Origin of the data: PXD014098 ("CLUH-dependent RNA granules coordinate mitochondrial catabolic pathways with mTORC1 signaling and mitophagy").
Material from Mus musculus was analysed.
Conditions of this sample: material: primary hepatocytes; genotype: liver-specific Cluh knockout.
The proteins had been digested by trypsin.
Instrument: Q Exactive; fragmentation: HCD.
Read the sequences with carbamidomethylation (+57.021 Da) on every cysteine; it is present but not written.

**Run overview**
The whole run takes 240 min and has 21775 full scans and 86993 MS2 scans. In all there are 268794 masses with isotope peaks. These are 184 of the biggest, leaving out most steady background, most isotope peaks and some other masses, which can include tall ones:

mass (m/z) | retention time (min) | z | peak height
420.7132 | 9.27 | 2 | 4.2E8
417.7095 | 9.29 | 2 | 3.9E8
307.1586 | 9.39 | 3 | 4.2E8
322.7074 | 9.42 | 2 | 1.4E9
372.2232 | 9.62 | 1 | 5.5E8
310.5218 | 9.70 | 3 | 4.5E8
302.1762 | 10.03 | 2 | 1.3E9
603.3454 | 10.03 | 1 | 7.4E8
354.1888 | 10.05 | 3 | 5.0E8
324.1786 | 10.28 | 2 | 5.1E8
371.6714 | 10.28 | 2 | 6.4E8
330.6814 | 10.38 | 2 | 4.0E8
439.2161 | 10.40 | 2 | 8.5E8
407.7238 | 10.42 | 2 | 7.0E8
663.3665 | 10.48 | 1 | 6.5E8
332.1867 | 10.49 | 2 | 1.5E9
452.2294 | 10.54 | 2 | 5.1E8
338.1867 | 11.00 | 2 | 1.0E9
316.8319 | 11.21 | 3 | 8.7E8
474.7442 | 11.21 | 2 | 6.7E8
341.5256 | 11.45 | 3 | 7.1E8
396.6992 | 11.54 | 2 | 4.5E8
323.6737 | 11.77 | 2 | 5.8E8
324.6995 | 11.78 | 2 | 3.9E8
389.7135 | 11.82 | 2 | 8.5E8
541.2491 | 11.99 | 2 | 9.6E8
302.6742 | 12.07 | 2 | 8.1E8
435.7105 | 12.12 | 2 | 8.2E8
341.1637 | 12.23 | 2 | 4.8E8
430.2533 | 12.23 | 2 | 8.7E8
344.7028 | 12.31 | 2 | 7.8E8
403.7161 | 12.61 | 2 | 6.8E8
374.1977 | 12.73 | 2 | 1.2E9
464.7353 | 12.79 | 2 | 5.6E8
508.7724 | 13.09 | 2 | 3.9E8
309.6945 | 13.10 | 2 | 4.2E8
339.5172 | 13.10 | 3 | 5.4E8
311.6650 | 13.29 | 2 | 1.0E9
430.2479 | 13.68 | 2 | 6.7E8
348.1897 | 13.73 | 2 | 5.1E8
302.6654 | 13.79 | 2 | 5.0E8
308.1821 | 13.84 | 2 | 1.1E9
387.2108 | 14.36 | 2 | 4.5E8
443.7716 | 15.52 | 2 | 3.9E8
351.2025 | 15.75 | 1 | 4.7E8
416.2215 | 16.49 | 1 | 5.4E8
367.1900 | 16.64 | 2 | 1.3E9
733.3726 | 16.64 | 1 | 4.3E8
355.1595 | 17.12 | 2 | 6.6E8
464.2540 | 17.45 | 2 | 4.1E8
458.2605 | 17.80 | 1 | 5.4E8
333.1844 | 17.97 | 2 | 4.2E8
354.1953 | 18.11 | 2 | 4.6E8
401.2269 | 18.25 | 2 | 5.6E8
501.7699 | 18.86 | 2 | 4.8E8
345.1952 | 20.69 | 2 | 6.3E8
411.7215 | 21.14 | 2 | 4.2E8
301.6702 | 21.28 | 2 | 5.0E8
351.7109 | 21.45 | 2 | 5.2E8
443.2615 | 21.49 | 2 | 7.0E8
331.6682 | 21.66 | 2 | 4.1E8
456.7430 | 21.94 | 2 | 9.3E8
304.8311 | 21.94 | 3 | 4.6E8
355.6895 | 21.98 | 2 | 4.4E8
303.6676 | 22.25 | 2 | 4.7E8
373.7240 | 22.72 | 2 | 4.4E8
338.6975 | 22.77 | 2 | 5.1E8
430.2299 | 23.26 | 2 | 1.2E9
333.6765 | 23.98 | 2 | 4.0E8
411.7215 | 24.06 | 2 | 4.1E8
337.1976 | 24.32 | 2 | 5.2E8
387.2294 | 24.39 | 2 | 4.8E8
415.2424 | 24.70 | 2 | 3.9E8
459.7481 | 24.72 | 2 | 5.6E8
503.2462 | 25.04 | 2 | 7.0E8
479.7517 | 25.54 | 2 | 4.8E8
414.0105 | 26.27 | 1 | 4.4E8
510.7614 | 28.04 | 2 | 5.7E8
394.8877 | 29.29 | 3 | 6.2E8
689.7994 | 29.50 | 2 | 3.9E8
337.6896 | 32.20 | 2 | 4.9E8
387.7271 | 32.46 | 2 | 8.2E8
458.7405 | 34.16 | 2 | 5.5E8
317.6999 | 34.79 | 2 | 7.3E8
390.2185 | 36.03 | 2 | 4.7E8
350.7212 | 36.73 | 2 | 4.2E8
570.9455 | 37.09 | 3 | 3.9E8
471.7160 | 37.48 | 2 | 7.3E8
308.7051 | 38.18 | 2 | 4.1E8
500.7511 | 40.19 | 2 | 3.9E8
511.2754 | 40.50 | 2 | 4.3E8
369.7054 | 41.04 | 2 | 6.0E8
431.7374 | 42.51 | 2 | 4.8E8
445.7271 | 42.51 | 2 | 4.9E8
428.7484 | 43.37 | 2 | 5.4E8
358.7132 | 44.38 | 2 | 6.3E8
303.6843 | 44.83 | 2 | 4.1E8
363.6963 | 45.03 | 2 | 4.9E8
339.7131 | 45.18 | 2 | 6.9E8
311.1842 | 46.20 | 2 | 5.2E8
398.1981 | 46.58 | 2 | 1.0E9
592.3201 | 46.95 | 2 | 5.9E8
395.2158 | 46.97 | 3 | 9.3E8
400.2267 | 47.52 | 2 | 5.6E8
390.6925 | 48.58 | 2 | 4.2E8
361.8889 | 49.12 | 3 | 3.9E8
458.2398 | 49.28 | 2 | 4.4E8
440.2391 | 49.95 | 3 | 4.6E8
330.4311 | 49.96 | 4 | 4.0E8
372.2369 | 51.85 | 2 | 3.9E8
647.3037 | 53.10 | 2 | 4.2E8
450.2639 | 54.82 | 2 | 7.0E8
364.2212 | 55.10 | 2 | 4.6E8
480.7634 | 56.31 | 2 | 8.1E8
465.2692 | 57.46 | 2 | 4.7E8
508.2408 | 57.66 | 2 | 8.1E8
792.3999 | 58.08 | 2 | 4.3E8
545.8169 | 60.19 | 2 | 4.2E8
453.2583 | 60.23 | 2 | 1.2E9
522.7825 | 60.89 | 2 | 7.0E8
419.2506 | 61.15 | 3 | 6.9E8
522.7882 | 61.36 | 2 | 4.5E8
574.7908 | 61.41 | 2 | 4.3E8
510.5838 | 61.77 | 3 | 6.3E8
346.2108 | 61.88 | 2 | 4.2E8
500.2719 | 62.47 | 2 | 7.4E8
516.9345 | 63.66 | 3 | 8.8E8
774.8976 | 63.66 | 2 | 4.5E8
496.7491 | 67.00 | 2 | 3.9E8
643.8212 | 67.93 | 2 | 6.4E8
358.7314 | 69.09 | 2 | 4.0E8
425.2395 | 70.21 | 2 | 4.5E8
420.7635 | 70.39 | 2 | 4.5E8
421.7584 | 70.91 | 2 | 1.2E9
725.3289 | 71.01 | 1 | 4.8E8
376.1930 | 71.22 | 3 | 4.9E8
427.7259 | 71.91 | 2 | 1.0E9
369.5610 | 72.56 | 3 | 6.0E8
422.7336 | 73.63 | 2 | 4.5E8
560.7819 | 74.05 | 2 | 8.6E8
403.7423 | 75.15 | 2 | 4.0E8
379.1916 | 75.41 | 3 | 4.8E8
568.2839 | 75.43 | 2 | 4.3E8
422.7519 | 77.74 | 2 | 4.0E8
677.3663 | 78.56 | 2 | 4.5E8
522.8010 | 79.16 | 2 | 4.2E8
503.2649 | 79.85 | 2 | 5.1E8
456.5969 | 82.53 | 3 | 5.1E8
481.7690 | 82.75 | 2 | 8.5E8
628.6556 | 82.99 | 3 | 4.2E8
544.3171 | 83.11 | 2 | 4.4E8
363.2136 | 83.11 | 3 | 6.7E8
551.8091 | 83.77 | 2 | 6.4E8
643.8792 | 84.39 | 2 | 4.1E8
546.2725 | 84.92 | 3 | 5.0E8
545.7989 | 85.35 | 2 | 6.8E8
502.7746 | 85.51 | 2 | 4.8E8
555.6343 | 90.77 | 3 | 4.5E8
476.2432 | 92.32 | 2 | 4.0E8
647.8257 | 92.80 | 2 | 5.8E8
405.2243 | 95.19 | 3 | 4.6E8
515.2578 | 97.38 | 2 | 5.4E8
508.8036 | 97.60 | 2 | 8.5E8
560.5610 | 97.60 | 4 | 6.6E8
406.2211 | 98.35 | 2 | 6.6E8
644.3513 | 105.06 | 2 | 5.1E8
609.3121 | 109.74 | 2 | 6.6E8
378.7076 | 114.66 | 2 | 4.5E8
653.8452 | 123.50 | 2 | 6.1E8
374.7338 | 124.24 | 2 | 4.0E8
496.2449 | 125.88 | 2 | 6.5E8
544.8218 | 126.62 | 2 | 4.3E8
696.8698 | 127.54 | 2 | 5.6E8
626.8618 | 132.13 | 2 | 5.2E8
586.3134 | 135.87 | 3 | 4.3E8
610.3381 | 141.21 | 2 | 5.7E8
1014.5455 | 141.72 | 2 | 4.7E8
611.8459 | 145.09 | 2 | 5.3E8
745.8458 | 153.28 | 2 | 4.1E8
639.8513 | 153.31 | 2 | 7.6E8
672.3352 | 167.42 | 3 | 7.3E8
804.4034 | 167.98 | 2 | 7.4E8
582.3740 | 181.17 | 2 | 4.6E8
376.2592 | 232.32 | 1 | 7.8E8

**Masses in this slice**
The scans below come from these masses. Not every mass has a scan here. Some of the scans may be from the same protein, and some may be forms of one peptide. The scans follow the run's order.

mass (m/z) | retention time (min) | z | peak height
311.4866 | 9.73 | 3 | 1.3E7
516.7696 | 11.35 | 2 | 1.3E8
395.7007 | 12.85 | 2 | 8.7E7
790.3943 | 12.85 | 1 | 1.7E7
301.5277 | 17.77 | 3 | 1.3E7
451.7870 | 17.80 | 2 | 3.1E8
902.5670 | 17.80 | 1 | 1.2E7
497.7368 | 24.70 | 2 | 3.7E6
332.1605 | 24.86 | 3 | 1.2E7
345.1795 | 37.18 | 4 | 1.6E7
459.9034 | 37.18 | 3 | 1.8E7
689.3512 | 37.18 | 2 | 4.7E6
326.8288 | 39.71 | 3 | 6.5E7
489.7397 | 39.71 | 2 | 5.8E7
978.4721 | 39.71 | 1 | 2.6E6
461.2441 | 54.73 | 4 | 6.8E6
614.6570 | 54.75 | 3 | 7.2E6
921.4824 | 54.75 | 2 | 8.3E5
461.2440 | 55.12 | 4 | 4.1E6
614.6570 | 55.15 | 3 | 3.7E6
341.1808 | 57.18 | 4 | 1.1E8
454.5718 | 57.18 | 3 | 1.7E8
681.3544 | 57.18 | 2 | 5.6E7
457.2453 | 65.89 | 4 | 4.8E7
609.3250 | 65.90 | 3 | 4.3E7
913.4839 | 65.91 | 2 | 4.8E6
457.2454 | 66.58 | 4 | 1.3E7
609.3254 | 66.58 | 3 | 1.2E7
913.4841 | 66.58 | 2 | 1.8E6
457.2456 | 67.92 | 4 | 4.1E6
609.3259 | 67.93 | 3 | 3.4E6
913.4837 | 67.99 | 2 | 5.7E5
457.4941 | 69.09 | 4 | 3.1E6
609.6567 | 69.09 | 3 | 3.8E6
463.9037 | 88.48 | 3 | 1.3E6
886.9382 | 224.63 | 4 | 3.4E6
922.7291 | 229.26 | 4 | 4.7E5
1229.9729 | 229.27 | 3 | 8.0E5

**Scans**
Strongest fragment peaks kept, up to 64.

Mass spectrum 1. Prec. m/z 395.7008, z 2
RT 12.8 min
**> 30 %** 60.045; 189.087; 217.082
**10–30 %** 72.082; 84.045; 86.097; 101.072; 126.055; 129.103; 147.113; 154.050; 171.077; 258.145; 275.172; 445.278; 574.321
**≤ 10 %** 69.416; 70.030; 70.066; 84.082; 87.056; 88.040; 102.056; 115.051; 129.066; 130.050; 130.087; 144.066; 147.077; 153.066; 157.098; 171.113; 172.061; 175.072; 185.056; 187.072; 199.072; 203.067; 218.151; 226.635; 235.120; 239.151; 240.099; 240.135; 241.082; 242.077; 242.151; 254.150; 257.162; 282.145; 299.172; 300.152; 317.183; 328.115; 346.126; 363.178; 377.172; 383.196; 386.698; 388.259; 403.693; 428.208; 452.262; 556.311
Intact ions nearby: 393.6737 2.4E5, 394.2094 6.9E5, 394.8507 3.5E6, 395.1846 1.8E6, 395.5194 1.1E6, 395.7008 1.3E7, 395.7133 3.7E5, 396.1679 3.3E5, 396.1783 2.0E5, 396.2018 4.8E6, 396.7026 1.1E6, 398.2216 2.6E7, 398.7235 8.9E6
Candidate: SEEGLQK (0.99)
Matched peaks: 60.045: a1+, 84.045: immonium E-H2O, 84.082: immonium K-NH3, 86.097: immonium L/I, 101.072: immonium Q, 102.056: immonium E, 129.103: y1-H2O+, 130.087: y1-NH3+, 147.113: y1+, 171.113: internal GL, 187.072: internal EG, 189.087: a2+, 199.072: b2-H2O+, 217.082: b2+, 242.151: internal LQ, 257.162: y2-H2O+, 258.145: y2-NH3+, 275.172: y2+, 299.172: internal GLQ, 328.115: b3-H2O+, 346.126: b3+, 386.698: precursor-H2O++, 388.259: y3+, 445.278: y4+, 556.311: y5-H2O+, 574.321: y5+

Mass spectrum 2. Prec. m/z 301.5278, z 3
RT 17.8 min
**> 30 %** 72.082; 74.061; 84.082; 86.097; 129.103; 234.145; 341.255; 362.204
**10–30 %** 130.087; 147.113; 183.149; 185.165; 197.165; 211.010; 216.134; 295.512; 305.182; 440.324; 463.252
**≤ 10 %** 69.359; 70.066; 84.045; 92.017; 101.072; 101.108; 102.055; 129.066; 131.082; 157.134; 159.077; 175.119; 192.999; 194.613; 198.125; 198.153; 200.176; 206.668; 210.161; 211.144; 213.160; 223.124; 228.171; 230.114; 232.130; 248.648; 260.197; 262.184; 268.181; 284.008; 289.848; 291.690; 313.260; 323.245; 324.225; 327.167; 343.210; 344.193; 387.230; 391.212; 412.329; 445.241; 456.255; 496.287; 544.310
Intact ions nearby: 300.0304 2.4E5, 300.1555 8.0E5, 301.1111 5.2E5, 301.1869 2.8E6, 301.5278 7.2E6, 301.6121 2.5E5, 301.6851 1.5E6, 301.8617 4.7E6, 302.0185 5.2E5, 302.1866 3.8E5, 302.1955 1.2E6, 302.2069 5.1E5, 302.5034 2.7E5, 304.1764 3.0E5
Candidate: KVIVTGASK (0.99)
Matched peaks: 72.082: immonium V, 74.061: y1++, 84.082: immonium K-NH3, 86.097: immonium L/I, 101.072: internal GA-CO, 101.108: a1+, 129.066: internal GA, 129.103: y1-H2O+, 130.087: y1-NH3+, 131.082: internal TG-CO, 147.113: y1+, 159.077: internal TG, 185.165: internal VI-CO, 200.176: a2+, 210.161: b2-H2O+, 211.144: b2-NH3+, 213.160: internal VI, 216.134: y2-H2O+, 223.124: y5-H2O++, 228.171: b2+, 230.114: internal TGA, 232.130: y5++, 234.145: y2+, 262.184: b5-H2O++, 305.182: y3+, 313.260: a3+, 323.245: b3-H2O+, 324.225: b3-NH3+, 341.255: b3+, 344.193: y4-H2O+, 362.204: y4+, 412.329: a4+, 440.324: b4+, 445.241: y5-H2O+, 463.252: y5+, 544.310: y6-H2O+

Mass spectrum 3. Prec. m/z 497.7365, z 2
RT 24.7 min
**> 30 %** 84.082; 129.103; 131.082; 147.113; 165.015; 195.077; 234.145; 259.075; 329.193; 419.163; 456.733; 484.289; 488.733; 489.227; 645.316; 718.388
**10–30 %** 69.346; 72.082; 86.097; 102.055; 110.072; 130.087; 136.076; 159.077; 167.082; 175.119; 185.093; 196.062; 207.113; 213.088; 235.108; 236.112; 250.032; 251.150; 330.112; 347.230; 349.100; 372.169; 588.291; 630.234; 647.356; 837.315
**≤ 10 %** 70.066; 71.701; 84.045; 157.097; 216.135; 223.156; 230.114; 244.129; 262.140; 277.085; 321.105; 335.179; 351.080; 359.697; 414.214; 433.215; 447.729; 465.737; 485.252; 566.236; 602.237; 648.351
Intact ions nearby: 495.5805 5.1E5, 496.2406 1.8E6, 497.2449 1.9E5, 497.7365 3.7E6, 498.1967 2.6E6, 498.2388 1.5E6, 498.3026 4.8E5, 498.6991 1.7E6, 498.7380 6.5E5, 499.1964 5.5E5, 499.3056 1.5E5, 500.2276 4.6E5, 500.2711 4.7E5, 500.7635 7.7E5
Candidate: EM[+15.9949]AYHLSK (0.99)
Matched peaks: 84.045: immonium E-H2O, 84.082: immonium K-NH3, 86.097: immonium L/I, 102.055: a1+, 110.072: immonium H, 129.103: y1-H2O+, 130.087: y1-NH3+, 136.076: immonium Y, 147.113: y1+, 213.088: b2-CH4SO+, 216.135: y2-H2O+, 234.145: y2+, 259.075: b2-H2O+, 277.085: b2+, 330.112: b3-H2O+, 347.230: y3+, 359.697: y6++, 372.169: b6-H2O++, 414.214: internal YHL, 433.215: y7++, 465.737: precursor-CH4SO++, 484.289: y4+, 485.252: internal AYHL, 488.733: precursor-H2O++, 489.227: precursor-NH3++, 630.234: b5-H2O+, 647.356: y5+, 718.388: y6+

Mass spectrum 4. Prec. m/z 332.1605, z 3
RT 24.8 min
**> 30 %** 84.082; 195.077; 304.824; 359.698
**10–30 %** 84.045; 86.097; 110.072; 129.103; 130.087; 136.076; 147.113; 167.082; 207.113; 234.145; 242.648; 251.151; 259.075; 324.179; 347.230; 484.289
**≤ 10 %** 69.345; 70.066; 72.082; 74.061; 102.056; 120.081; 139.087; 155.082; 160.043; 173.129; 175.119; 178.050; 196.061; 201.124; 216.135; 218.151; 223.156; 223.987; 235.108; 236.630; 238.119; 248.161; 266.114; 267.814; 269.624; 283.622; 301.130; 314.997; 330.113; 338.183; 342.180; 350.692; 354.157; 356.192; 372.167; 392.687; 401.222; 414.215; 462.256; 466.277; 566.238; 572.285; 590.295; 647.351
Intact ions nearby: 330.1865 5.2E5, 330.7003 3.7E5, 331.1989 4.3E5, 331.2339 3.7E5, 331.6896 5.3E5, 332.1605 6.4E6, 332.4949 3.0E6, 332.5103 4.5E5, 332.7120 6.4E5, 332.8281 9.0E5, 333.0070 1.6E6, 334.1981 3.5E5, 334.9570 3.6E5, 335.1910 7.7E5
The same neutral mass as scan 3, at another charge and at about the same time. Shared peaks include that scan's y1+, y2+, y3+, y4+, y5+ and y6++.
Candidate: EM[+15.9949]AYHLSK (0.99)
Matched peaks: 74.061: y1++, 84.045: immonium E-H2O, 84.082: immonium K-NH3, 86.097: immonium L/I, 102.056: a1+, 110.072: immonium H, 129.103: y1-H2O+, 130.087: y1-NH3+, 136.076: immonium Y, 147.113: y1+, 173.129: internal LS-CO, 201.124: internal LS, 207.113: internal AY-CO, 216.135: y2-H2O+, 223.156: internal HL-CO, 234.145: y2+, 235.108: internal AY, 242.648: y4++, 251.151: internal HL, 259.075: b2-H2O+, 301.130: internal YH, 324.179: y5++, 330.113: b3-H2O+, 338.183: internal HLS, 347.230: y3+, 350.692: y6-H2O++, 359.698: y6++, 372.167: b6-H2O++, 414.215: internal YHL, 466.277: y4-H2O+, 484.289: y4+, 647.351: y5+

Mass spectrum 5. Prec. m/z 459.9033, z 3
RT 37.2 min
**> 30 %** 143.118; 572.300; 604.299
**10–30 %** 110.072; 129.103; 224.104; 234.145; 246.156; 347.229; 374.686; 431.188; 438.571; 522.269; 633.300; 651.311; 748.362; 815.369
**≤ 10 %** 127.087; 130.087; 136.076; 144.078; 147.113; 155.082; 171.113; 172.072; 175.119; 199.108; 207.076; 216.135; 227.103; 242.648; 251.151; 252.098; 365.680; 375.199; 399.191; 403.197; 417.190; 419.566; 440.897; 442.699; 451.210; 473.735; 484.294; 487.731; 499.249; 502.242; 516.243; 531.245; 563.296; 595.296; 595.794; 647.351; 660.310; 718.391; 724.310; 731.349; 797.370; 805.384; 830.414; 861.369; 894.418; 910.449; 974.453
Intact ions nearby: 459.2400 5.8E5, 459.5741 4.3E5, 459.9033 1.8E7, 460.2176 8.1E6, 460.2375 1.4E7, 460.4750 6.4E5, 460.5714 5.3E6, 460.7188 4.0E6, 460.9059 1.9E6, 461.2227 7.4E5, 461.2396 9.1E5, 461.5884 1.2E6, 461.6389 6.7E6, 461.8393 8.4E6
Compared with scan 4, this peptide measures about 383.23 Da heavier. Recurring here: scan 4's y1+, y2+, y3+, y4+, y4++ and y5+.
Candidate: GIGREM[+15.9949]AYHLSK (0.99)
Matched peaks: 110.072: immonium H, 129.103: y1-H2O+, 130.087: y1-NH3+, 136.076: immonium Y, 143.118: a2+, 147.113: y1+, 171.113: b2+, 216.135: y2-H2O+, 234.145: y2+, 242.648: y4++, 251.151: internal HL, 347.229: y3+, 438.571: precursor-CH4SO+++, 440.897: y11+++, 484.294: y4+, 516.243: b9++, 572.300: y10-CH4SO++, 595.296: y10-H2O++, 595.794: y10-H2O++ M+1, 604.299: y10++, 647.351: y5+, 660.310: b6+, 718.391: y6+, 731.349: b7+, 830.414: b8-CH4SO+, 894.418: b8+

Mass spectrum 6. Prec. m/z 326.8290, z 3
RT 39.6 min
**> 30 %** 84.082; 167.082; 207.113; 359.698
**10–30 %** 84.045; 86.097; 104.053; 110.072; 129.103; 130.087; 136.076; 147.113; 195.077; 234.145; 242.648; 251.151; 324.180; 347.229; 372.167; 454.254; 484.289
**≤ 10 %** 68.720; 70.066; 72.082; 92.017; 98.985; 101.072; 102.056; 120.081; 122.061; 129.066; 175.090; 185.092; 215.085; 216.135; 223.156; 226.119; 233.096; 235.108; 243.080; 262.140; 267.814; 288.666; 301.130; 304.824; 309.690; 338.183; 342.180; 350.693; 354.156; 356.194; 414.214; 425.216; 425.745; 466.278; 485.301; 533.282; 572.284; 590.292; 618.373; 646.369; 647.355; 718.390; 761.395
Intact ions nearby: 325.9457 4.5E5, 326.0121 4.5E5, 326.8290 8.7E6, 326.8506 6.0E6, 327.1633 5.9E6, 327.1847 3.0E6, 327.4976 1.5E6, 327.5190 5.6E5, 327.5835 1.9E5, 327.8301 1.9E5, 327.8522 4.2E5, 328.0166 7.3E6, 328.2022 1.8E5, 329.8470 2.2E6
Against scan 3, this peptide measures about 15.99 Da lighter. Recurring here: scan 3's y1+, y2+, y3+, y4+, y5+, y6+ and y6++. Moved by the same mass, divided by the ion's charge: that scan's y7++ to 425.216.
Candidate: EMAYHLSK (0.99)
Matched peaks: 84.045: immonium E-H2O, 84.082: immonium K-NH3, 86.097: immonium L/I, 102.056: a1+, 104.053: immonium M, 110.072: immonium H, 129.103: y1-H2O+, 130.087: y1-NH3+, 136.076: immonium Y, 147.113: y1+, 216.135: y2-H2O+, 233.096: a2+, 234.145: y2+, 242.648: y4++, 243.080: b2-H2O+, 324.180: y5++, 338.183: internal HLS, 347.229: y3+, 350.693: y6-H2O++, 359.698: y6++, 372.167: internal AYH, 414.214: internal YHL, 425.216: y7++, 466.278: y4-H2O+, 484.289: y4+, 647.355: y5+, 718.390: y6+

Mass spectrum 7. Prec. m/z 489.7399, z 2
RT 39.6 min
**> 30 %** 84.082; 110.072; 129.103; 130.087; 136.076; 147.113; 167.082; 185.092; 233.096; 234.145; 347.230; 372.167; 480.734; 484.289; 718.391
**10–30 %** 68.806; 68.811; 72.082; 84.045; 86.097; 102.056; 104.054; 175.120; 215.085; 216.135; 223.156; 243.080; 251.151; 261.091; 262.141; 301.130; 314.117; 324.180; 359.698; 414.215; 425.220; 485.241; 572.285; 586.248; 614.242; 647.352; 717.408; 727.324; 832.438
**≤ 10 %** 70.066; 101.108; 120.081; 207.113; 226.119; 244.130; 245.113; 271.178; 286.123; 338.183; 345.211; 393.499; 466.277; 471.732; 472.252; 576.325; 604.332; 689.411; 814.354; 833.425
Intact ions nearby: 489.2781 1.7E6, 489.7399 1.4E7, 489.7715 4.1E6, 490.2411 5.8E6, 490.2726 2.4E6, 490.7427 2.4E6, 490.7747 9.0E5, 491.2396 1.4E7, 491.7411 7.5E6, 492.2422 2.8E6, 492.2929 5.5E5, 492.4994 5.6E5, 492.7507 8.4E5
The same neutral mass as scan 6, in a different charge state and at about the same time. The peaks in common include scan 6's y2+, y3+, y4+, y5+, y5++, y6+, y6++ and y7++.
Candidate: EMAYHLSK (0.99)
Matched peaks: 84.045: immonium E-H2O, 84.082: immonium K-NH3, 86.097: immonium L/I, 101.108: immonium K, 102.056: a1+, 104.054: immonium M, 110.072: immonium H, 129.103: y1-H2O+, 130.087: y1-NH3+, 136.076: immonium Y, 147.113: y1+, 216.135: y2-H2O+, 223.156: internal HL-CO, 233.096: a2+, 234.145: y2+, 243.080: b2-H2O+, 251.151: internal HL, 261.091: b2+, 301.130: internal YH, 314.117: b3-H2O+, 324.180: y5++, 338.183: internal HLS, 347.230: y3+, 359.698: y6++, 372.167: internal AYH, 414.215: internal YHL, 425.220: y7++, 466.277: y4-H2O+, 480.734: precursor-H2O++, 484.289: y4+, 614.242: b5-H2O+, 647.352: y5+, 718.391: y6+, 727.324: b6-H2O+, 814.354: b7-H2O+

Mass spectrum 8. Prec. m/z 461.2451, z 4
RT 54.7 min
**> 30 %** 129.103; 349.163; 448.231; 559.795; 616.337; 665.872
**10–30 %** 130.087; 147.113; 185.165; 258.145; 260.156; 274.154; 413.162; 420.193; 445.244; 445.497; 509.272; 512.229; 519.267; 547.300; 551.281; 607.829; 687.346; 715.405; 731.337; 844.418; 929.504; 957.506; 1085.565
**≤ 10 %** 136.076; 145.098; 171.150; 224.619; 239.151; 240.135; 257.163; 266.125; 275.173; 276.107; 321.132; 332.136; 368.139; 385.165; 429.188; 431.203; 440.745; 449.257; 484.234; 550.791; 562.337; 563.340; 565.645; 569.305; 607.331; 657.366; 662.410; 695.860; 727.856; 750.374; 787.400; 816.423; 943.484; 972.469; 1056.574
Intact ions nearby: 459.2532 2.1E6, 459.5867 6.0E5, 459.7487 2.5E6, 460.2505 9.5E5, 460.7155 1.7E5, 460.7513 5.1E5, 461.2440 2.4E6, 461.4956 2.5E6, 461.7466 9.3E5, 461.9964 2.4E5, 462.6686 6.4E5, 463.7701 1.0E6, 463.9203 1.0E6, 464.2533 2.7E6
Candidate: M[+15.9949]GAHVVLTARSEEGLQK (0.99)
Matched peaks: 129.103: y1-H2O+, 130.087: y1-NH3+, 147.113: y1+, 257.163: y2-H2O+, 258.145: y2-NH3+, 266.125: internal GAH, 275.173: y2+, 349.163: b4-CH4SO+, 385.165: a4+, 413.162: b4+, 445.244: precursor-CH4SO++++, 445.497: precursor-CH4SO++++ M+1, 448.231: b5-CH4SO+, 484.234: a5+, 509.272: y9++, 512.229: b5+, 547.300: b6-CH4SO+, 550.791: y10-H2O++, 551.281: y10-NH3++, 559.795: y10++, 565.645: y16+++, 607.331: y11-H2O++, 607.829: y11-NH3++, 616.337: y11++, 665.872: y12++, 715.405: y13++, 727.856: b14++

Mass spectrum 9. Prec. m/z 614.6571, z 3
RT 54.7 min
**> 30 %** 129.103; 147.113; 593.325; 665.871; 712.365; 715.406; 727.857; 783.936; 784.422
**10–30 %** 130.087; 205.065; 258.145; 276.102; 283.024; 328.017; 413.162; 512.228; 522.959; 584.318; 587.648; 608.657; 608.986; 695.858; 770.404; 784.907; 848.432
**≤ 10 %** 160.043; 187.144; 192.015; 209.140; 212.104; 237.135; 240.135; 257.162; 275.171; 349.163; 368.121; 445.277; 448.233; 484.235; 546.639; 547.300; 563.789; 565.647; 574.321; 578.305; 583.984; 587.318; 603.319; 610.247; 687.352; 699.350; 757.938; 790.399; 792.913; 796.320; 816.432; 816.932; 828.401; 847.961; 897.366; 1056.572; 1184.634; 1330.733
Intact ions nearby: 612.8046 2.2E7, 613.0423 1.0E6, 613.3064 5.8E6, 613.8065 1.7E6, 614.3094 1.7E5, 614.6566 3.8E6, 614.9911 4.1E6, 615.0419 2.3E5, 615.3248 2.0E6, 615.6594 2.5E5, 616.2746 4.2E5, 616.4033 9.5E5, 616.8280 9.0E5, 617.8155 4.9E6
Same neutral mass as scan 8, at another charge and at about the same time. Shared peaks include scan 8's b4+, b5+, b14++, y1+, y2+, y12++, y13++ and y16+++.
Candidate: M[+15.9949]GAHVVLTARSEEGLQK (0.99)
Matched peaks: 129.103: y1-H2O+, 130.087: y1-NH3+, 147.113: y1+, 205.065: b2+, 212.104: b3-CH4SO+, 257.162: y2-H2O+, 258.145: y2-NH3+, 275.171: y2+, 276.102: b3+, 349.163: b4-CH4SO+, 413.162: b4+, 445.277: y4+, 448.233: b5-CH4SO+, 484.235: a5+, 512.228: b5+, 522.959: y14+++, 546.639: y15+++, 547.300: b6-CH4SO+, 565.647: y16+++, 574.321: y5+, 593.325: precursor-CH4SO+++, 608.657: precursor-H2O+++, 608.986: precursor-NH3+++, 665.871: y12++, 699.350: b13++, 715.406: y13++, 727.857: b14++, 783.936: y14++, 790.399: y7+, 847.961: y16++, 848.432: b16++, 1330.733: y12+

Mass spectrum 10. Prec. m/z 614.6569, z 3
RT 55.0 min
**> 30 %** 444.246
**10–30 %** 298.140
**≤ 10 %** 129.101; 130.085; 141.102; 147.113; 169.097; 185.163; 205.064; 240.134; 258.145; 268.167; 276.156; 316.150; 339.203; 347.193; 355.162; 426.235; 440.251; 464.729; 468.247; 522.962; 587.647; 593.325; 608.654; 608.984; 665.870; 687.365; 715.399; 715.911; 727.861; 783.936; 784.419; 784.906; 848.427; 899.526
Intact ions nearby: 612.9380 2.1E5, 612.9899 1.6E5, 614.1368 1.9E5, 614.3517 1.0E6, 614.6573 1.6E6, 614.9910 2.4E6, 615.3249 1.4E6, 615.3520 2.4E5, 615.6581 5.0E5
The same precursor as scan 9 and at about the same time. Recurring here: scan 9's b2+, b14++, b16++, y1+, y12++, y13++, y14++ and y14+++.
Candidate: M[+15.9949]GAHVVLTARSEEGLQK (0.90)
Matched peaks: 129.101: y1-H2O+, 130.085: y1-NH3+, 147.113: y1+, 205.064: b2+, 258.145: y2-NH3+, 522.962: y14+++, 593.325: precursor-CH4SO+++, 608.654: precursor-H2O+++, 608.984: precursor-NH3+++, 665.870: y12++, 715.399: y13++, 727.861: b14++, 783.936: y14++, 848.427: b16++

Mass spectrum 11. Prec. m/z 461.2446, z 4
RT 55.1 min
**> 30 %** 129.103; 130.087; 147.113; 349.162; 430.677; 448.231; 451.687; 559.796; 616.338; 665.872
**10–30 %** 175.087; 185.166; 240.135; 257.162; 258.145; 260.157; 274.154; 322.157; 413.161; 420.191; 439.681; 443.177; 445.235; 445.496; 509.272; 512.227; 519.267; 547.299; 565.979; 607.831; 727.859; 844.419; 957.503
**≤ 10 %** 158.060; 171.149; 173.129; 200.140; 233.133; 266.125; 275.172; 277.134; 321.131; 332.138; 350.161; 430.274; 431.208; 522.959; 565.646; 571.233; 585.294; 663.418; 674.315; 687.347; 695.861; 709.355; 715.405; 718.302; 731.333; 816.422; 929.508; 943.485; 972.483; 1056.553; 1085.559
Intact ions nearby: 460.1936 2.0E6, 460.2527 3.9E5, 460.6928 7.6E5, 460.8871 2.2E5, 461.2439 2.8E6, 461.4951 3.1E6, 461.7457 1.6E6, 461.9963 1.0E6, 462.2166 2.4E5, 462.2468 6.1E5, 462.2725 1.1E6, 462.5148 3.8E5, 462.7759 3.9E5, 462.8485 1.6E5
The same neutral mass as scan 9, in a different charge state and at about the same time. The peaks in common include scan 9's b5+, b14++, y1+, y2+, y12++, y13++, y14+++ and y16+++.
Candidate: M[+15.9949]GAHVVLTARSEEGLQK (0.99)
Matched peaks: 129.103: y1-H2O+, 130.087: y1-NH3+, 147.113: y1+, 257.162: y2-H2O+, 258.145: y2-NH3+, 266.125: internal GAH, 275.172: y2+, 349.162: b4-CH4SO+, 413.161: b4+, 448.231: b5-CH4SO+, 509.272: y9++, 512.227: b5+, 522.959: y14+++, 547.299: b6-CH4SO+, 559.796: y10++, 565.646: y16+++, 565.979: y16+++ M+1, 616.338: y11++, 665.872: y12++, 715.405: y13++, 727.859: b14++

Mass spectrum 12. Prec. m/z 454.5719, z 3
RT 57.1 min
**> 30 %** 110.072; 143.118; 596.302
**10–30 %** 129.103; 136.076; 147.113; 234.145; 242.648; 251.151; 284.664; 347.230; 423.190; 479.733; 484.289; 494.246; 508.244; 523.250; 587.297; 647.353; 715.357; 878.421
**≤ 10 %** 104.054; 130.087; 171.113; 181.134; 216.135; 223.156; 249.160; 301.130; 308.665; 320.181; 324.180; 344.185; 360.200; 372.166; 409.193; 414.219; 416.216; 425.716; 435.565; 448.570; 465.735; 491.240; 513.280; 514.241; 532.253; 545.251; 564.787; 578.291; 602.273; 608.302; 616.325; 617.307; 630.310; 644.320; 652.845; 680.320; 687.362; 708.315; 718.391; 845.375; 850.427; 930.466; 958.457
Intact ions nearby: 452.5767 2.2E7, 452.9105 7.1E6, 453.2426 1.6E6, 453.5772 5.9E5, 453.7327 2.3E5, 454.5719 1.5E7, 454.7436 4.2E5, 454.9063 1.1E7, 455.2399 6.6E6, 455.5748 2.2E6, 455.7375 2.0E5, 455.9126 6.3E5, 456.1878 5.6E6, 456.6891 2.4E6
Against scan 5, this peptide measures about 15.99 Da lighter. Shared peaks include that scan's b2+, y1+, y2+, y3+, y4+, y4++, y5+ and y6+. Moved by the same mass, divided by the ion's charge: that scan's b6+ to 644.320, b7+ to 715.357, b8+ to 878.421, b9++ to 508.244, y10++ to 596.302.
Candidate: GIGREMAYHLSK (0.99)
Matched peaks: 104.054: immonium M, 110.072: immonium H, 129.103: y1-H2O+, 130.087: y1-NH3+, 136.076: immonium Y, 143.118: a2+, 147.113: y1+, 171.113: b2+, 216.135: y2-H2O+, 223.156: internal HL-CO, 234.145: y2+, 242.648: y4++, 251.151: internal HL, 301.130: internal YH, 324.180: y5++, 347.230: y3+, 372.166: internal AYH, 416.216: y7-H2O++, 435.565: y11+++, 448.570: precursor-H2O+++, 484.289: y4+, 508.244: b9++, 513.280: b5+, 564.787: b10++, 587.297: y10-H2O++, 596.302: y10++, 608.302: b11++, 616.325: a6+, 644.320: b6+, 647.353: y5+, 652.845: y11++, 687.362: a7+, 715.357: b7+, 718.391: y6+, 850.427: a8+, 878.421: b8+

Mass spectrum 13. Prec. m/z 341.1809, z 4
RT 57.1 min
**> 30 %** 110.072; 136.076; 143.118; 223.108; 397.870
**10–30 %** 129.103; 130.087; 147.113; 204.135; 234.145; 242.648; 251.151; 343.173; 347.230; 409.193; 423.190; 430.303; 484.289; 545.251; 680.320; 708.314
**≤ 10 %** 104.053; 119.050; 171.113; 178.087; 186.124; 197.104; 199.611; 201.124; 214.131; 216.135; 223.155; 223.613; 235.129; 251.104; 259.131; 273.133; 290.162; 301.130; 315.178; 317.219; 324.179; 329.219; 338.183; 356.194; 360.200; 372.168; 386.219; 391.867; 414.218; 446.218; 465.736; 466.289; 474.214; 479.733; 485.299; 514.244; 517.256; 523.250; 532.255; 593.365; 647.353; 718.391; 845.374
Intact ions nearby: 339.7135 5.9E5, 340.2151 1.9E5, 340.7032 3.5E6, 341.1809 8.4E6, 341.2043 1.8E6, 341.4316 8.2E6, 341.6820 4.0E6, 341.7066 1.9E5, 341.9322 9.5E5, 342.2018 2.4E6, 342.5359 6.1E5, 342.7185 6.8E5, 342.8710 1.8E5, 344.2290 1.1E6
The same neutral mass as scan 12, at another charge and at about the same time. Recurring here: that scan's y1+, y2+, y3+, y4+, y4++, y5+, y5++ and y6+.
Candidate: GIGREMAYHLSK (0.99)
Matched peaks: 104.053: immonium M, 110.072: immonium H, 129.103: y1-H2O+, 130.087: y1-NH3+, 136.076: immonium Y, 143.118: a2+, 147.113: y1+, 171.113: b2+, 201.124: internal LS, 214.131: internal GR, 216.135: y2-H2O+, 223.155: internal HL-CO, 234.145: y2+, 242.648: y4++, 251.151: internal HL, 273.133: internal YH-CO, 301.130: internal YH, 315.178: y5-H2O++, 324.179: y5++, 329.219: y3-H2O+, 338.183: internal HLS, 343.173: internal GRE, 347.230: y3+, 372.168: internal AYH, 397.870: y10+++, 474.214: internal GREM, 484.289: y4+, 647.353: y5+, 718.391: y6+

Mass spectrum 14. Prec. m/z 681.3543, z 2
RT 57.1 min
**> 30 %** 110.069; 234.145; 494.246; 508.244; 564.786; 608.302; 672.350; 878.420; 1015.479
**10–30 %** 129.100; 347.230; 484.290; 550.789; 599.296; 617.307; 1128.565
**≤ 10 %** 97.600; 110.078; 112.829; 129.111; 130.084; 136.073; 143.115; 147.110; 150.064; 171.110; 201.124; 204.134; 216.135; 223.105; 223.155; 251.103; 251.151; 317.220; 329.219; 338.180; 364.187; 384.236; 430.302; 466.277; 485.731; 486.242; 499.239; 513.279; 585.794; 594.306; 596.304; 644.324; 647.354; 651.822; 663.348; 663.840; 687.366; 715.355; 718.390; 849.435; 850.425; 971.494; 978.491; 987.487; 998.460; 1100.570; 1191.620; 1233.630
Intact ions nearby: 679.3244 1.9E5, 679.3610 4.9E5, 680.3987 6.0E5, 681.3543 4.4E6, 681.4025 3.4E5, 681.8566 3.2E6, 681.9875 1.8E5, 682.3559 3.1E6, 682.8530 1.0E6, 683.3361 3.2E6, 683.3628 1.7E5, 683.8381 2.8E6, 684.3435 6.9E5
Same neutral mass as scan 12, in a different charge state and at about the same time. Shared peaks include scan 12's b10++, b11++, y2+, y3+, y4+, y5+, y6+ and y10++.
Candidate: GIGREMAYHLSK (0.99)
Matched peaks: 110.069: immonium H, 136.073: immonium Y, 201.124: internal LS, 216.135: y2-H2O+, 223.155: internal HL-CO, 234.145: y2+, 251.151: internal HL, 329.219: y3-H2O+, 347.230: y3+, 384.236: b4+, 466.277: y4-H2O+, 484.290: y4+, 499.239: b9-H2O++, 508.244: b9++, 513.279: b5+, 564.786: b10++, 596.304: y10++, 599.296: b11-H2O++, 608.302: b11++, 644.324: b6+, 647.354: y5+, 672.350: precursor-H2O++, 687.366: a7+, 715.355: b7+, 718.390: y6+, 849.435: y7+, 850.425: a8+, 878.420: b8+, 987.487: a9+, 998.460: b9-NH3+, 1015.479: b9+, 1100.570: a10+, 1128.565: b10+

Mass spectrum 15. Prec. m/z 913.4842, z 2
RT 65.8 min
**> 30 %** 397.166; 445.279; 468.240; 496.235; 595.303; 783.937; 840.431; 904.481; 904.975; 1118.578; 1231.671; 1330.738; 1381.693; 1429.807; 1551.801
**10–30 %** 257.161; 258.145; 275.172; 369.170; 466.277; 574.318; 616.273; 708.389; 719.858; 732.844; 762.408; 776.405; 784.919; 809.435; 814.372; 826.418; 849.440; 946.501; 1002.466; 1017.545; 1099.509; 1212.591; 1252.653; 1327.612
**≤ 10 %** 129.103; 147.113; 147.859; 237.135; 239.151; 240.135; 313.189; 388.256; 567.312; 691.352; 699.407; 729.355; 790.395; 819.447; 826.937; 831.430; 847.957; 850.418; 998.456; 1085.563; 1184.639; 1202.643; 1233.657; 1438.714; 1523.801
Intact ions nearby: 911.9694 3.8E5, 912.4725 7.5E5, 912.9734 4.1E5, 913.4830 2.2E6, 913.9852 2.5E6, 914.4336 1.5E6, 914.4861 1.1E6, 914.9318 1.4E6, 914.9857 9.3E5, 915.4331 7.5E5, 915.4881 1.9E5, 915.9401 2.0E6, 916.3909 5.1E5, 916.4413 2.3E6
Compared with scan 10, the neutral mass is about 16.00 Da lighter. The peaks in common include scan 10's y1+ and y14++. Shifted by that mass, divided by the ion's charge: that scan's b14++ to 719.858, b16++ to 840.431.
Candidate: MGAHVVLTARSEEGLQK (0.99)
Matched peaks: 129.103: y1-H2O+, 147.113: y1+, 237.135: internal HV, 257.161: y2-H2O+, 258.145: y2-NH3+, 275.172: y2+, 369.170: a4+, 388.256: y3+, 397.166: b4+, 445.279: y4+, 468.240: a5+, 496.235: b5+, 567.312: a6+, 574.318: y5+, 595.303: b6+, 691.352: b13++, 708.389: b7+, 719.858: b14++, 776.405: b15++, 783.937: y14++, 790.395: y7+, 809.435: b8+, 819.447: y15++, 831.430: b16-H2O++, 840.431: b16++, 847.957: y16++, 904.481: precursor-H2O++, 904.975: precursor-NH3++, 946.501: y8+, 1017.545: y9+, 1118.578: y10+, 1231.671: y11+, 1252.653: b12+, 1330.738: y12+, 1381.693: b13+, 1429.807: y13+, 1438.714: b14+, 1523.801: a15+, 1551.801: b15+

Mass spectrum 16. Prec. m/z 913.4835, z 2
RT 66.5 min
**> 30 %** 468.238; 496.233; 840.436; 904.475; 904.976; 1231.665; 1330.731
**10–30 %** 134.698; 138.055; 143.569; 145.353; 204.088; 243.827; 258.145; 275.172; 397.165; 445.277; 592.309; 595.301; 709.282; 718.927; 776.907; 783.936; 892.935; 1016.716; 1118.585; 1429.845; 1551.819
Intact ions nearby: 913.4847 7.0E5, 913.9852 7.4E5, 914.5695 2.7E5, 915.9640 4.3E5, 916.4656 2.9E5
The same precursor as scan 15. The peaks in common include scan 15's b15+, b16++, y2+, y4+, y10+, y11+, y12+ and y14++.
Candidate: MGAHVVLTARSEEGLQK (0.99)
Matched peaks: 258.145: y2-NH3+, 275.172: y2+, 397.165: b4+, 445.277: y4+, 468.238: a5+, 496.233: b5+, 595.301: b6+, 783.936: y14++, 840.436: b16++, 904.475: precursor-H2O++, 904.976: precursor-NH3++, 1118.585: y10+, 1231.665: y11+, 1330.731: y12+, 1551.819: b15+

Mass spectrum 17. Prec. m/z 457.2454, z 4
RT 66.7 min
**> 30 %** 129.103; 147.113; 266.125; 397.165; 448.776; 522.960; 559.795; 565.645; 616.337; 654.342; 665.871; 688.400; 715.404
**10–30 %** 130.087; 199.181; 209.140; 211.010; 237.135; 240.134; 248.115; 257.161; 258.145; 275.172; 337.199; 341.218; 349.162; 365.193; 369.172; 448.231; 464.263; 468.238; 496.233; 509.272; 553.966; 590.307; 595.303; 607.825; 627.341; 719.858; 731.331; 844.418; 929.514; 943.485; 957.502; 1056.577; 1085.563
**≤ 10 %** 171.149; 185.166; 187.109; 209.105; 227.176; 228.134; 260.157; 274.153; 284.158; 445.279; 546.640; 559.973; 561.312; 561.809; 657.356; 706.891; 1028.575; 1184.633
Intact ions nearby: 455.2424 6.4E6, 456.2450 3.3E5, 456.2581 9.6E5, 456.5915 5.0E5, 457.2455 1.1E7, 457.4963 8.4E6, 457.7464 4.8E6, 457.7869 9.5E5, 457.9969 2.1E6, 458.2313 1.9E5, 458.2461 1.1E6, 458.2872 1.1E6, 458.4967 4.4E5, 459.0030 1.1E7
The same neutral mass as scan 16, in a different charge state and at about the same time. Recurring here: scan 16's b4+, b5+, b6+, y2+ and y4+.
Candidate: MGAHVVLTARSEEGLQK (0.99)
Matched peaks: 129.103: y1-H2O+, 130.087: y1-NH3+, 147.113: y1+, 209.105: internal AH, 209.140: internal HV-CO, 237.135: internal HV, 257.161: y2-H2O+, 258.145: y2-NH3+, 266.125: internal GAH, 275.172: y2+, 365.193: internal GAHV, 369.172: a4+, 397.165: b4+, 445.279: y4+, 468.238: a5+, 496.233: b5+, 509.272: y9++, 522.960: y14+++, 546.640: y15+++, 559.795: y10++, 565.645: y16+++, 595.303: b6+, 607.825: y11-NH3++, 616.337: y11++, 657.356: y12-NH3++, 665.871: y12++, 706.891: y13-NH3++, 715.404: y13++, 719.858: b14++

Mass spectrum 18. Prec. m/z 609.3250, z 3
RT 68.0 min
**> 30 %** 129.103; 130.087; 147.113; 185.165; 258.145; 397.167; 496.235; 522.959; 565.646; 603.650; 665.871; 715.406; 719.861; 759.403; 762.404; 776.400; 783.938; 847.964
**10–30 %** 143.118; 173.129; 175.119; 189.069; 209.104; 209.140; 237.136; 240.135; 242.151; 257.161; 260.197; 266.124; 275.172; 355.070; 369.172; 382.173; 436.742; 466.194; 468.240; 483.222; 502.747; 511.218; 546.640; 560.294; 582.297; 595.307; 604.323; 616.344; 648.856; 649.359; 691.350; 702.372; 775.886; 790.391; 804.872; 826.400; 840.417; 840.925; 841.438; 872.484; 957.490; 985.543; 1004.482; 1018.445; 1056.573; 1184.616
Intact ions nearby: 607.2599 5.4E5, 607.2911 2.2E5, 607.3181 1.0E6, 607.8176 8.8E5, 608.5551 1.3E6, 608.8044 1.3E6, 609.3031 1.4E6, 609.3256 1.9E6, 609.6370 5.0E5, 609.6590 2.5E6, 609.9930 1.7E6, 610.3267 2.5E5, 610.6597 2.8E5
Same neutral mass as scan 15, at another charge, but 2 min later. The peaks in common include scan 15's b13++, b14++, b15++, y1+, y2+, y7+, y14++ and y16++.
Candidate: MGAHVVLTARSEEGLQK (0.99)
Matched peaks: 129.103: y1-H2O+, 130.087: y1-NH3+, 147.113: y1+, 189.069: b2+, 209.104: internal AH, 209.140: internal HV-CO, 237.136: internal HV, 242.151: internal LQ, 257.161: y2-H2O+, 258.145: y2-NH3+, 266.124: internal GAH, 275.172: y2+, 369.172: a4+, 397.167: b4+, 468.240: a5+, 496.235: b5+, 522.959: y14+++, 546.640: y15+++, 565.646: y16+++, 595.307: b6+, 603.650: precursor-NH3+++, 665.871: y12++, 691.350: b13++, 715.406: y13++, 719.861: b14++, 776.400: b15++, 783.938: y14++, 790.391: y7+, 847.964: y16++

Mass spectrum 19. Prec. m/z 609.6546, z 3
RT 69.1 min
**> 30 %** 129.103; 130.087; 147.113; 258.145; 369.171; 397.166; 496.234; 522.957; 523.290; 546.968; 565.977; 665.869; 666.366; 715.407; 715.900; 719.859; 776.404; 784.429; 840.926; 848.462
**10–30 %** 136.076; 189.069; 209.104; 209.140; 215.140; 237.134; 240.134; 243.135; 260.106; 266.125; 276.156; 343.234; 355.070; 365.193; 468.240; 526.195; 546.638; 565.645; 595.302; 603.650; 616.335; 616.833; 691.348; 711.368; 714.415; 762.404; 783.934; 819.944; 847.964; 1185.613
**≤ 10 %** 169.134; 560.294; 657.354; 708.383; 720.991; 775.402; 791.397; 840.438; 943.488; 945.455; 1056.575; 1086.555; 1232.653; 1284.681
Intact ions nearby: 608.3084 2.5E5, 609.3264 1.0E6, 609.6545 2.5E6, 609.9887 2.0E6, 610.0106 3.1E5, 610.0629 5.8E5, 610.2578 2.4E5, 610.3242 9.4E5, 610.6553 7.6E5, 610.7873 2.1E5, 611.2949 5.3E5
Compared with scan 15, the neutral mass is about 0.99 Da heavier. The peaks in common include that scan's b4+, b5+, b6+, b7+, b13++, b14++, b15++ and y1+. Moved by the same mass, divided by the ion's charge: that scan's b16++ to 840.926, y2+ to 276.156, y11+ to 1232.653, y14++ to 784.429, y15++ to 819.944.
Candidate: MGAHVVLTARSEEGLQ[+0.9840]K (0.99)
Matched peaks: 129.103: y1-H2O+, 130.087: y1-NH3+, 147.113: y1+, 189.069: b2+, 209.104: internal AH, 209.140: internal HV-CO, 215.140: internal LT, 237.134: internal HV, 243.135: internal LQ[+0.9840], 258.145: y2-H2O+, 260.106: b3+, 266.125: internal GAH, 276.156: y2+, 365.193: internal GAHV, 369.171: a4+, 397.166: b4+, 468.240: a5+, 496.234: b5+, 523.290: y14+++, 546.968: y15+++, 560.294: y10++, 565.977: y16+++, 595.302: b6+, 603.650: precursor-H2O+++, 616.833: y11++, 657.354: y12-H2O++, 666.366: y12++, 691.348: b13++, 708.383: b7+, 715.900: y13++, 719.859: b14++, 776.404: b15++, 784.429: y14++, 819.944: y15++, 840.926: b16++, 848.462: y16++, 1232.653: y11+

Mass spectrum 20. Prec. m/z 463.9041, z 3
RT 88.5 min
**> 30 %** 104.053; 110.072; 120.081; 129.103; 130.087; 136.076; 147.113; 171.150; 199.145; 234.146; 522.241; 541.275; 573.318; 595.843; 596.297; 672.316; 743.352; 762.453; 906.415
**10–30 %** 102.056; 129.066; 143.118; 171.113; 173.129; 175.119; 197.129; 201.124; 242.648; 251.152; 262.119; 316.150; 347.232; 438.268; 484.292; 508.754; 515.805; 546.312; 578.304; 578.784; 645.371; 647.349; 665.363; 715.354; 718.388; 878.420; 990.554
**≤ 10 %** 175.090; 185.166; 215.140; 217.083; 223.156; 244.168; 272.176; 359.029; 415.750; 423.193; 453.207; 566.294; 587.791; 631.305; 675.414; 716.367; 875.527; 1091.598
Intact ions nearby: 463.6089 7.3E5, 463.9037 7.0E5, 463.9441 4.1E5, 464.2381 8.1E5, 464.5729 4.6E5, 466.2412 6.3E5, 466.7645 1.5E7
Relative to scan 13, the neutral mass is about 28.00 Da heavier. The peaks in common include scan 13's y1+, y2+, y3+, y4+, y4++, y5+ and y6+.
Candidate: [+27.9949]-GIGREMAYHLSK (0.75)
Matched peaks: 102.056: immonium E, 104.053: immonium M, 110.072: immonium H, 129.103: y1-H2O+, 130.087: y1-NH3+, 136.076: immonium Y, 147.113: y1+, 171.113: a2+, 173.129: internal LS-CO, 201.124: internal LS, 223.156: internal HL-CO, 234.146: y2+, 242.648: y4++, 251.152: internal HL, 347.232: y3+, 484.292: y4+, 522.241: b9++, 541.275: b5+, 578.784: b10++, 587.791: y10-NH3++, 596.297: y10++, 647.349: y5+, 672.316: b6+, 715.354: a7+, 718.388: y6+, 743.352: b7+, 878.420: a8+, 906.415: b8+

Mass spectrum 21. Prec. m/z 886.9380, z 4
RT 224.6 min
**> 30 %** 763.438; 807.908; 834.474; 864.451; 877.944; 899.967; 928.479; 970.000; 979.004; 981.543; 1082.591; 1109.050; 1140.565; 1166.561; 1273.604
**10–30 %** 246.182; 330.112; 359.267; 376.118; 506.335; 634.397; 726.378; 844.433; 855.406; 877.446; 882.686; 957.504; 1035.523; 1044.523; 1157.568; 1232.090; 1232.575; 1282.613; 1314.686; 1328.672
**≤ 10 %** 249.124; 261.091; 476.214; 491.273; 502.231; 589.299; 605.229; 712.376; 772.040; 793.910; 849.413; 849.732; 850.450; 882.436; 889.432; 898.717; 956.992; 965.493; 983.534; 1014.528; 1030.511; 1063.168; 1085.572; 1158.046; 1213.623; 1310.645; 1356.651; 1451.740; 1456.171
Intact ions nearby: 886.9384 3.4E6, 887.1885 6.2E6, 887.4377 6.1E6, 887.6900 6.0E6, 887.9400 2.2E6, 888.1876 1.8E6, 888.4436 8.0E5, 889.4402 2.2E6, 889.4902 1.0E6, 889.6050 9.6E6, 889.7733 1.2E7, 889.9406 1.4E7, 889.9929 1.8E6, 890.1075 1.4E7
Candidate: VVSRCLELGAASAHYIAGTMEDMTFAEQFIVK (0.99)
Matched peaks: 246.182: y2+, 249.124: internal TF, 261.091: internal ME, 359.267: y3+, 376.118: internal MED, 476.214: internal FAEQ, 491.273: y8++, 506.335: y4+, 634.397: y5+, 726.378: b14++, 763.438: y6+, 807.908: b15++, 834.474: y7+, 844.433: b7+, 855.406: b24+++, 864.451: b16++, 882.436: precursor-H2O++++, 882.686: precursor-NH3++++, 899.967: b17++, 928.479: b18++, 970.000: b19-H2O++, 979.004: b19++, 981.543: y8+, 1035.523: b20-H2O++, 1044.523: b20++, 1082.591: y9+, 1085.572: b10+, 1109.050: b21++, 1157.568: b22-H2O++, 1158.046: b22-NH3++, 1166.561: b22++, 1213.623: y10+, 1232.090: b23++, 1273.604: b24-H2O++, 1282.613: b24++, 1310.645: y11-H2O+, 1314.686: b13+, 1328.672: y11+, 1451.740: b14+, 1456.171: b27++

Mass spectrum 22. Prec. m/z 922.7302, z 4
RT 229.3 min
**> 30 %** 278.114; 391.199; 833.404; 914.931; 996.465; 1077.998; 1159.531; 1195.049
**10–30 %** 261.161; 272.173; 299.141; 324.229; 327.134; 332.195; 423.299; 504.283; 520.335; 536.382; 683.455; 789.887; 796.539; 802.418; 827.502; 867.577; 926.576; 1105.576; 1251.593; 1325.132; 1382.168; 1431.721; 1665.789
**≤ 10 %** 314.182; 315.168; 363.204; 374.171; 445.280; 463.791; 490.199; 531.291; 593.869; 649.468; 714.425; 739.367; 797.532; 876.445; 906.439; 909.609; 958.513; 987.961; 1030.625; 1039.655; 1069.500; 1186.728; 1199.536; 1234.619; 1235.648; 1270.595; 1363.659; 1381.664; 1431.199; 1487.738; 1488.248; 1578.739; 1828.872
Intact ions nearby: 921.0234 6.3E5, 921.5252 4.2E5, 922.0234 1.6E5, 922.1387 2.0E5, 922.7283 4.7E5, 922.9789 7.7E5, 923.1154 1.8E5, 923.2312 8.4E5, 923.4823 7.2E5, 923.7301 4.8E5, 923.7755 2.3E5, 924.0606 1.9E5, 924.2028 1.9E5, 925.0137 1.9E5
Candidate: NYLLPILVLFLAYYYYSTNEEFRPEMLQGK (0.99)
Matched peaks: 261.161: internal LF, 278.114: b2+, 299.141: internal YY-CO, 314.182: y3-H2O+, 315.168: y3-NH3+, 324.229: internal LLP, 327.134: internal YY, 332.195: y3+, 363.204: a3+, 374.171: b3-NH3+, 391.199: b3+, 423.299: internal PILV, 445.280: y4+, 490.199: internal YYY, 504.283: b4+, 536.382: internal PILVL, 683.455: internal PILVLF, 714.425: b6+, 739.367: y12++, 789.887: y13++, 802.418: y7+, 827.502: b7+, 833.404: y14++, 914.931: y15++, 926.576: b8+, 958.513: y8+, 987.961: y16-NH3++, 996.465: y16++, 1039.655: b9+, 1069.500: y17-NH3++, 1077.998: y17++, 1105.576: y9+, 1159.531: y18++, 1186.728: b10+, 1195.049: y19++, 1234.619: y10+, 1251.593: y20++, 1325.132: y21++, 1363.659: y11+, 1381.664: y22++, 1382.168: y22++ M+1, 1431.199: y23++, 1487.738: y24++, 1488.248: y24++ M+1, 1578.739: y13+, 1665.789: y14+, 1828.872: y15+

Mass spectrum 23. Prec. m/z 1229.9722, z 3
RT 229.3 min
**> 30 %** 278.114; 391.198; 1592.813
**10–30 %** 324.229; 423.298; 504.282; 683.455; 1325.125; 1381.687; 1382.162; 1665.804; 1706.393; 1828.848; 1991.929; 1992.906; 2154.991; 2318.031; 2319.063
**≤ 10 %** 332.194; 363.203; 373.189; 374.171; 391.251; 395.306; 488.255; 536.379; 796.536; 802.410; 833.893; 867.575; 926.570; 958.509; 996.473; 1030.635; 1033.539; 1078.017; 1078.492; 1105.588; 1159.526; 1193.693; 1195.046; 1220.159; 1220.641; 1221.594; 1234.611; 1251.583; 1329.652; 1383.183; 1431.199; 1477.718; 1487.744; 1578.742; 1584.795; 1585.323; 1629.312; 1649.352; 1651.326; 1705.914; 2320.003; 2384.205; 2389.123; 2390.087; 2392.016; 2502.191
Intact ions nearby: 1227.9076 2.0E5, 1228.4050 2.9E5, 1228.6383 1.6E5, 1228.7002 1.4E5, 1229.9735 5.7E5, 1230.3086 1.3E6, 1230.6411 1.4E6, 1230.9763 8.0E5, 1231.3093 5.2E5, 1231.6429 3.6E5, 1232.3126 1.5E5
The same neutral mass as scan 22, in a different charge state and at about the same time. The peaks in common include that scan's y16++, y18++, y19++, y20++, y21++, y22++, y23++ and y24++.
Candidate: NYLLPILVLFLAYYYYSTNEEFRPEMLQGK (0.99)
Matched peaks: 278.114: b2+, 324.229: internal LLP, 332.194: y3+, 363.203: a3+, 373.189: b3-H2O+, 374.171: b3-NH3+, 391.198: b3+, 423.298: internal PILV, 504.282: b4+, 536.379: internal PILVL, 683.455: internal PILVLF, 802.410: y7+, 926.570: b8+, 958.509: y8+, 996.473: y16++, 1105.588: y9+, 1159.526: y18++, 1195.046: y19++, 1234.611: y10+, 1251.583: y20++, 1325.125: y21++, 1381.687: y22++, 1431.199: y23++, 1477.718: y12+, 1487.744: y24++, 1578.742: y13+, 1592.813: y26++, 1649.352: y27++, 1665.804: y14+, 1705.914: y28++, 1828.848: y15+, 1991.929: y16+, 2154.991: y17+, 2318.031: y18+, 2389.123: y19+, 2502.191: y20+

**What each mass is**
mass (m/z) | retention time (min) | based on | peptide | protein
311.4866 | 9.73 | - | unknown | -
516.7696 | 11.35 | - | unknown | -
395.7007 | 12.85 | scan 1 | SEEGLQK | Hsd11b1
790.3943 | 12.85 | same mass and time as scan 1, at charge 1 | SEEGLQK | Hsd11b1
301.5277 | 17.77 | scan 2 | KVIVTGASK | Hsd11b1
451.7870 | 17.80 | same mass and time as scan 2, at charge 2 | KVIVTGASK | Hsd11b1
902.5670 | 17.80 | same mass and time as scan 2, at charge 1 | KVIVTGASK | Hsd11b1
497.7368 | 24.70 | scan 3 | EM[+15.9949]AYHLSK | Hsd11b1
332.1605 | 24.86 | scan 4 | EM[+15.9949]AYHLSK | Hsd11b1
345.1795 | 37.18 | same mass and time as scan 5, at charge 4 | GIGREM[+15.9949]AYHLSK | Hsd11b1
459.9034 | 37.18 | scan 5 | GIGREM[+15.9949]AYHLSK | Hsd11b1
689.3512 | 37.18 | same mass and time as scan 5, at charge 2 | GIGREM[+15.9949]AYHLSK | Hsd11b1
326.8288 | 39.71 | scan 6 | EMAYHLSK | Hsd11b1
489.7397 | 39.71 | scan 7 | EMAYHLSK | Hsd11b1
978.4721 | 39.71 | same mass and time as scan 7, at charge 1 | EMAYHLSK | Hsd11b1
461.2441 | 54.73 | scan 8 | M[+15.9949]GAHVVLTARSEEGLQK | Hsd11b1
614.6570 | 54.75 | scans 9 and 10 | M[+15.9949]GAHVVLTARSEEGLQK | Hsd11b1
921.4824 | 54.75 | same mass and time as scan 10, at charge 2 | M[+15.9949]GAHVVLTARSEEGLQK | Hsd11b1
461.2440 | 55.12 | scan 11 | M[+15.9949]GAHVVLTARSEEGLQK | Hsd11b1
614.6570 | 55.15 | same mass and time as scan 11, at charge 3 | M[+15.9949]GAHVVLTARSEEGLQK | Hsd11b1
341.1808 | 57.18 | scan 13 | GIGREMAYHLSK | Hsd11b1
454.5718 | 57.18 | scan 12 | GIGREMAYHLSK | Hsd11b1
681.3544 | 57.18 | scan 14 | GIGREMAYHLSK | Hsd11b1
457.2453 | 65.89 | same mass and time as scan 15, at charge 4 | MGAHVVLTARSEEGLQK | Hsd11b1
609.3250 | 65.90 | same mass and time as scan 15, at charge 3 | MGAHVVLTARSEEGLQK | Hsd11b1
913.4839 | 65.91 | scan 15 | MGAHVVLTARSEEGLQK | Hsd11b1
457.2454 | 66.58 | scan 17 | MGAHVVLTARSEEGLQK | Hsd11b1
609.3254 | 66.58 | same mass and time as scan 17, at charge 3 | MGAHVVLTARSEEGLQK | Hsd11b1
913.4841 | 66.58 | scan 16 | MGAHVVLTARSEEGLQK | Hsd11b1
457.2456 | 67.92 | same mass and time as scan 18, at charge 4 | MGAHVVLTARSEEGLQK | Hsd11b1
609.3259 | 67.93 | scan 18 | MGAHVVLTARSEEGLQK | Hsd11b1
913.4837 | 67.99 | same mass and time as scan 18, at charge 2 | MGAHVVLTARSEEGLQK | Hsd11b1
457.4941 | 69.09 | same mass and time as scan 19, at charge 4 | MGAHVVLTARSEEGLQ[+0.9840]K | Hsd11b1
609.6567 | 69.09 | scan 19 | MGAHVVLTARSEEGLQ[+0.9840]K | Hsd11b1
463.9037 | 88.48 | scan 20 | [+27.9949]-GIGREMAYHLSK (uncertain) | Hsd11b1, if the peptide is right
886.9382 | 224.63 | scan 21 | VVSRCLELGAASAHYIAGTMEDMTFAEQFIVK | Hsd11b1
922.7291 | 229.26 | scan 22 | NYLLPILVLFLAYYYYSTNEEFRPEMLQGK | Hsd11b1
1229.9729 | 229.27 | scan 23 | NYLLPILVLFLAYYYYSTNEEFRPEMLQGK | Hsd11b1

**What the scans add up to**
- Scans 1, 2, 3, 4, 5, 6, 7, 8, 9, 10, 11, 12, 13, 14, 15, 16, 17, 18, 19, 21, 22 and 23: 7 peptides of 11-beta-hydroxysteroid dehydrogenase 1 (Hsd11b1, P50172). These scans cover residues 6-105 of its 292 residues. Scan 20 may belong here too.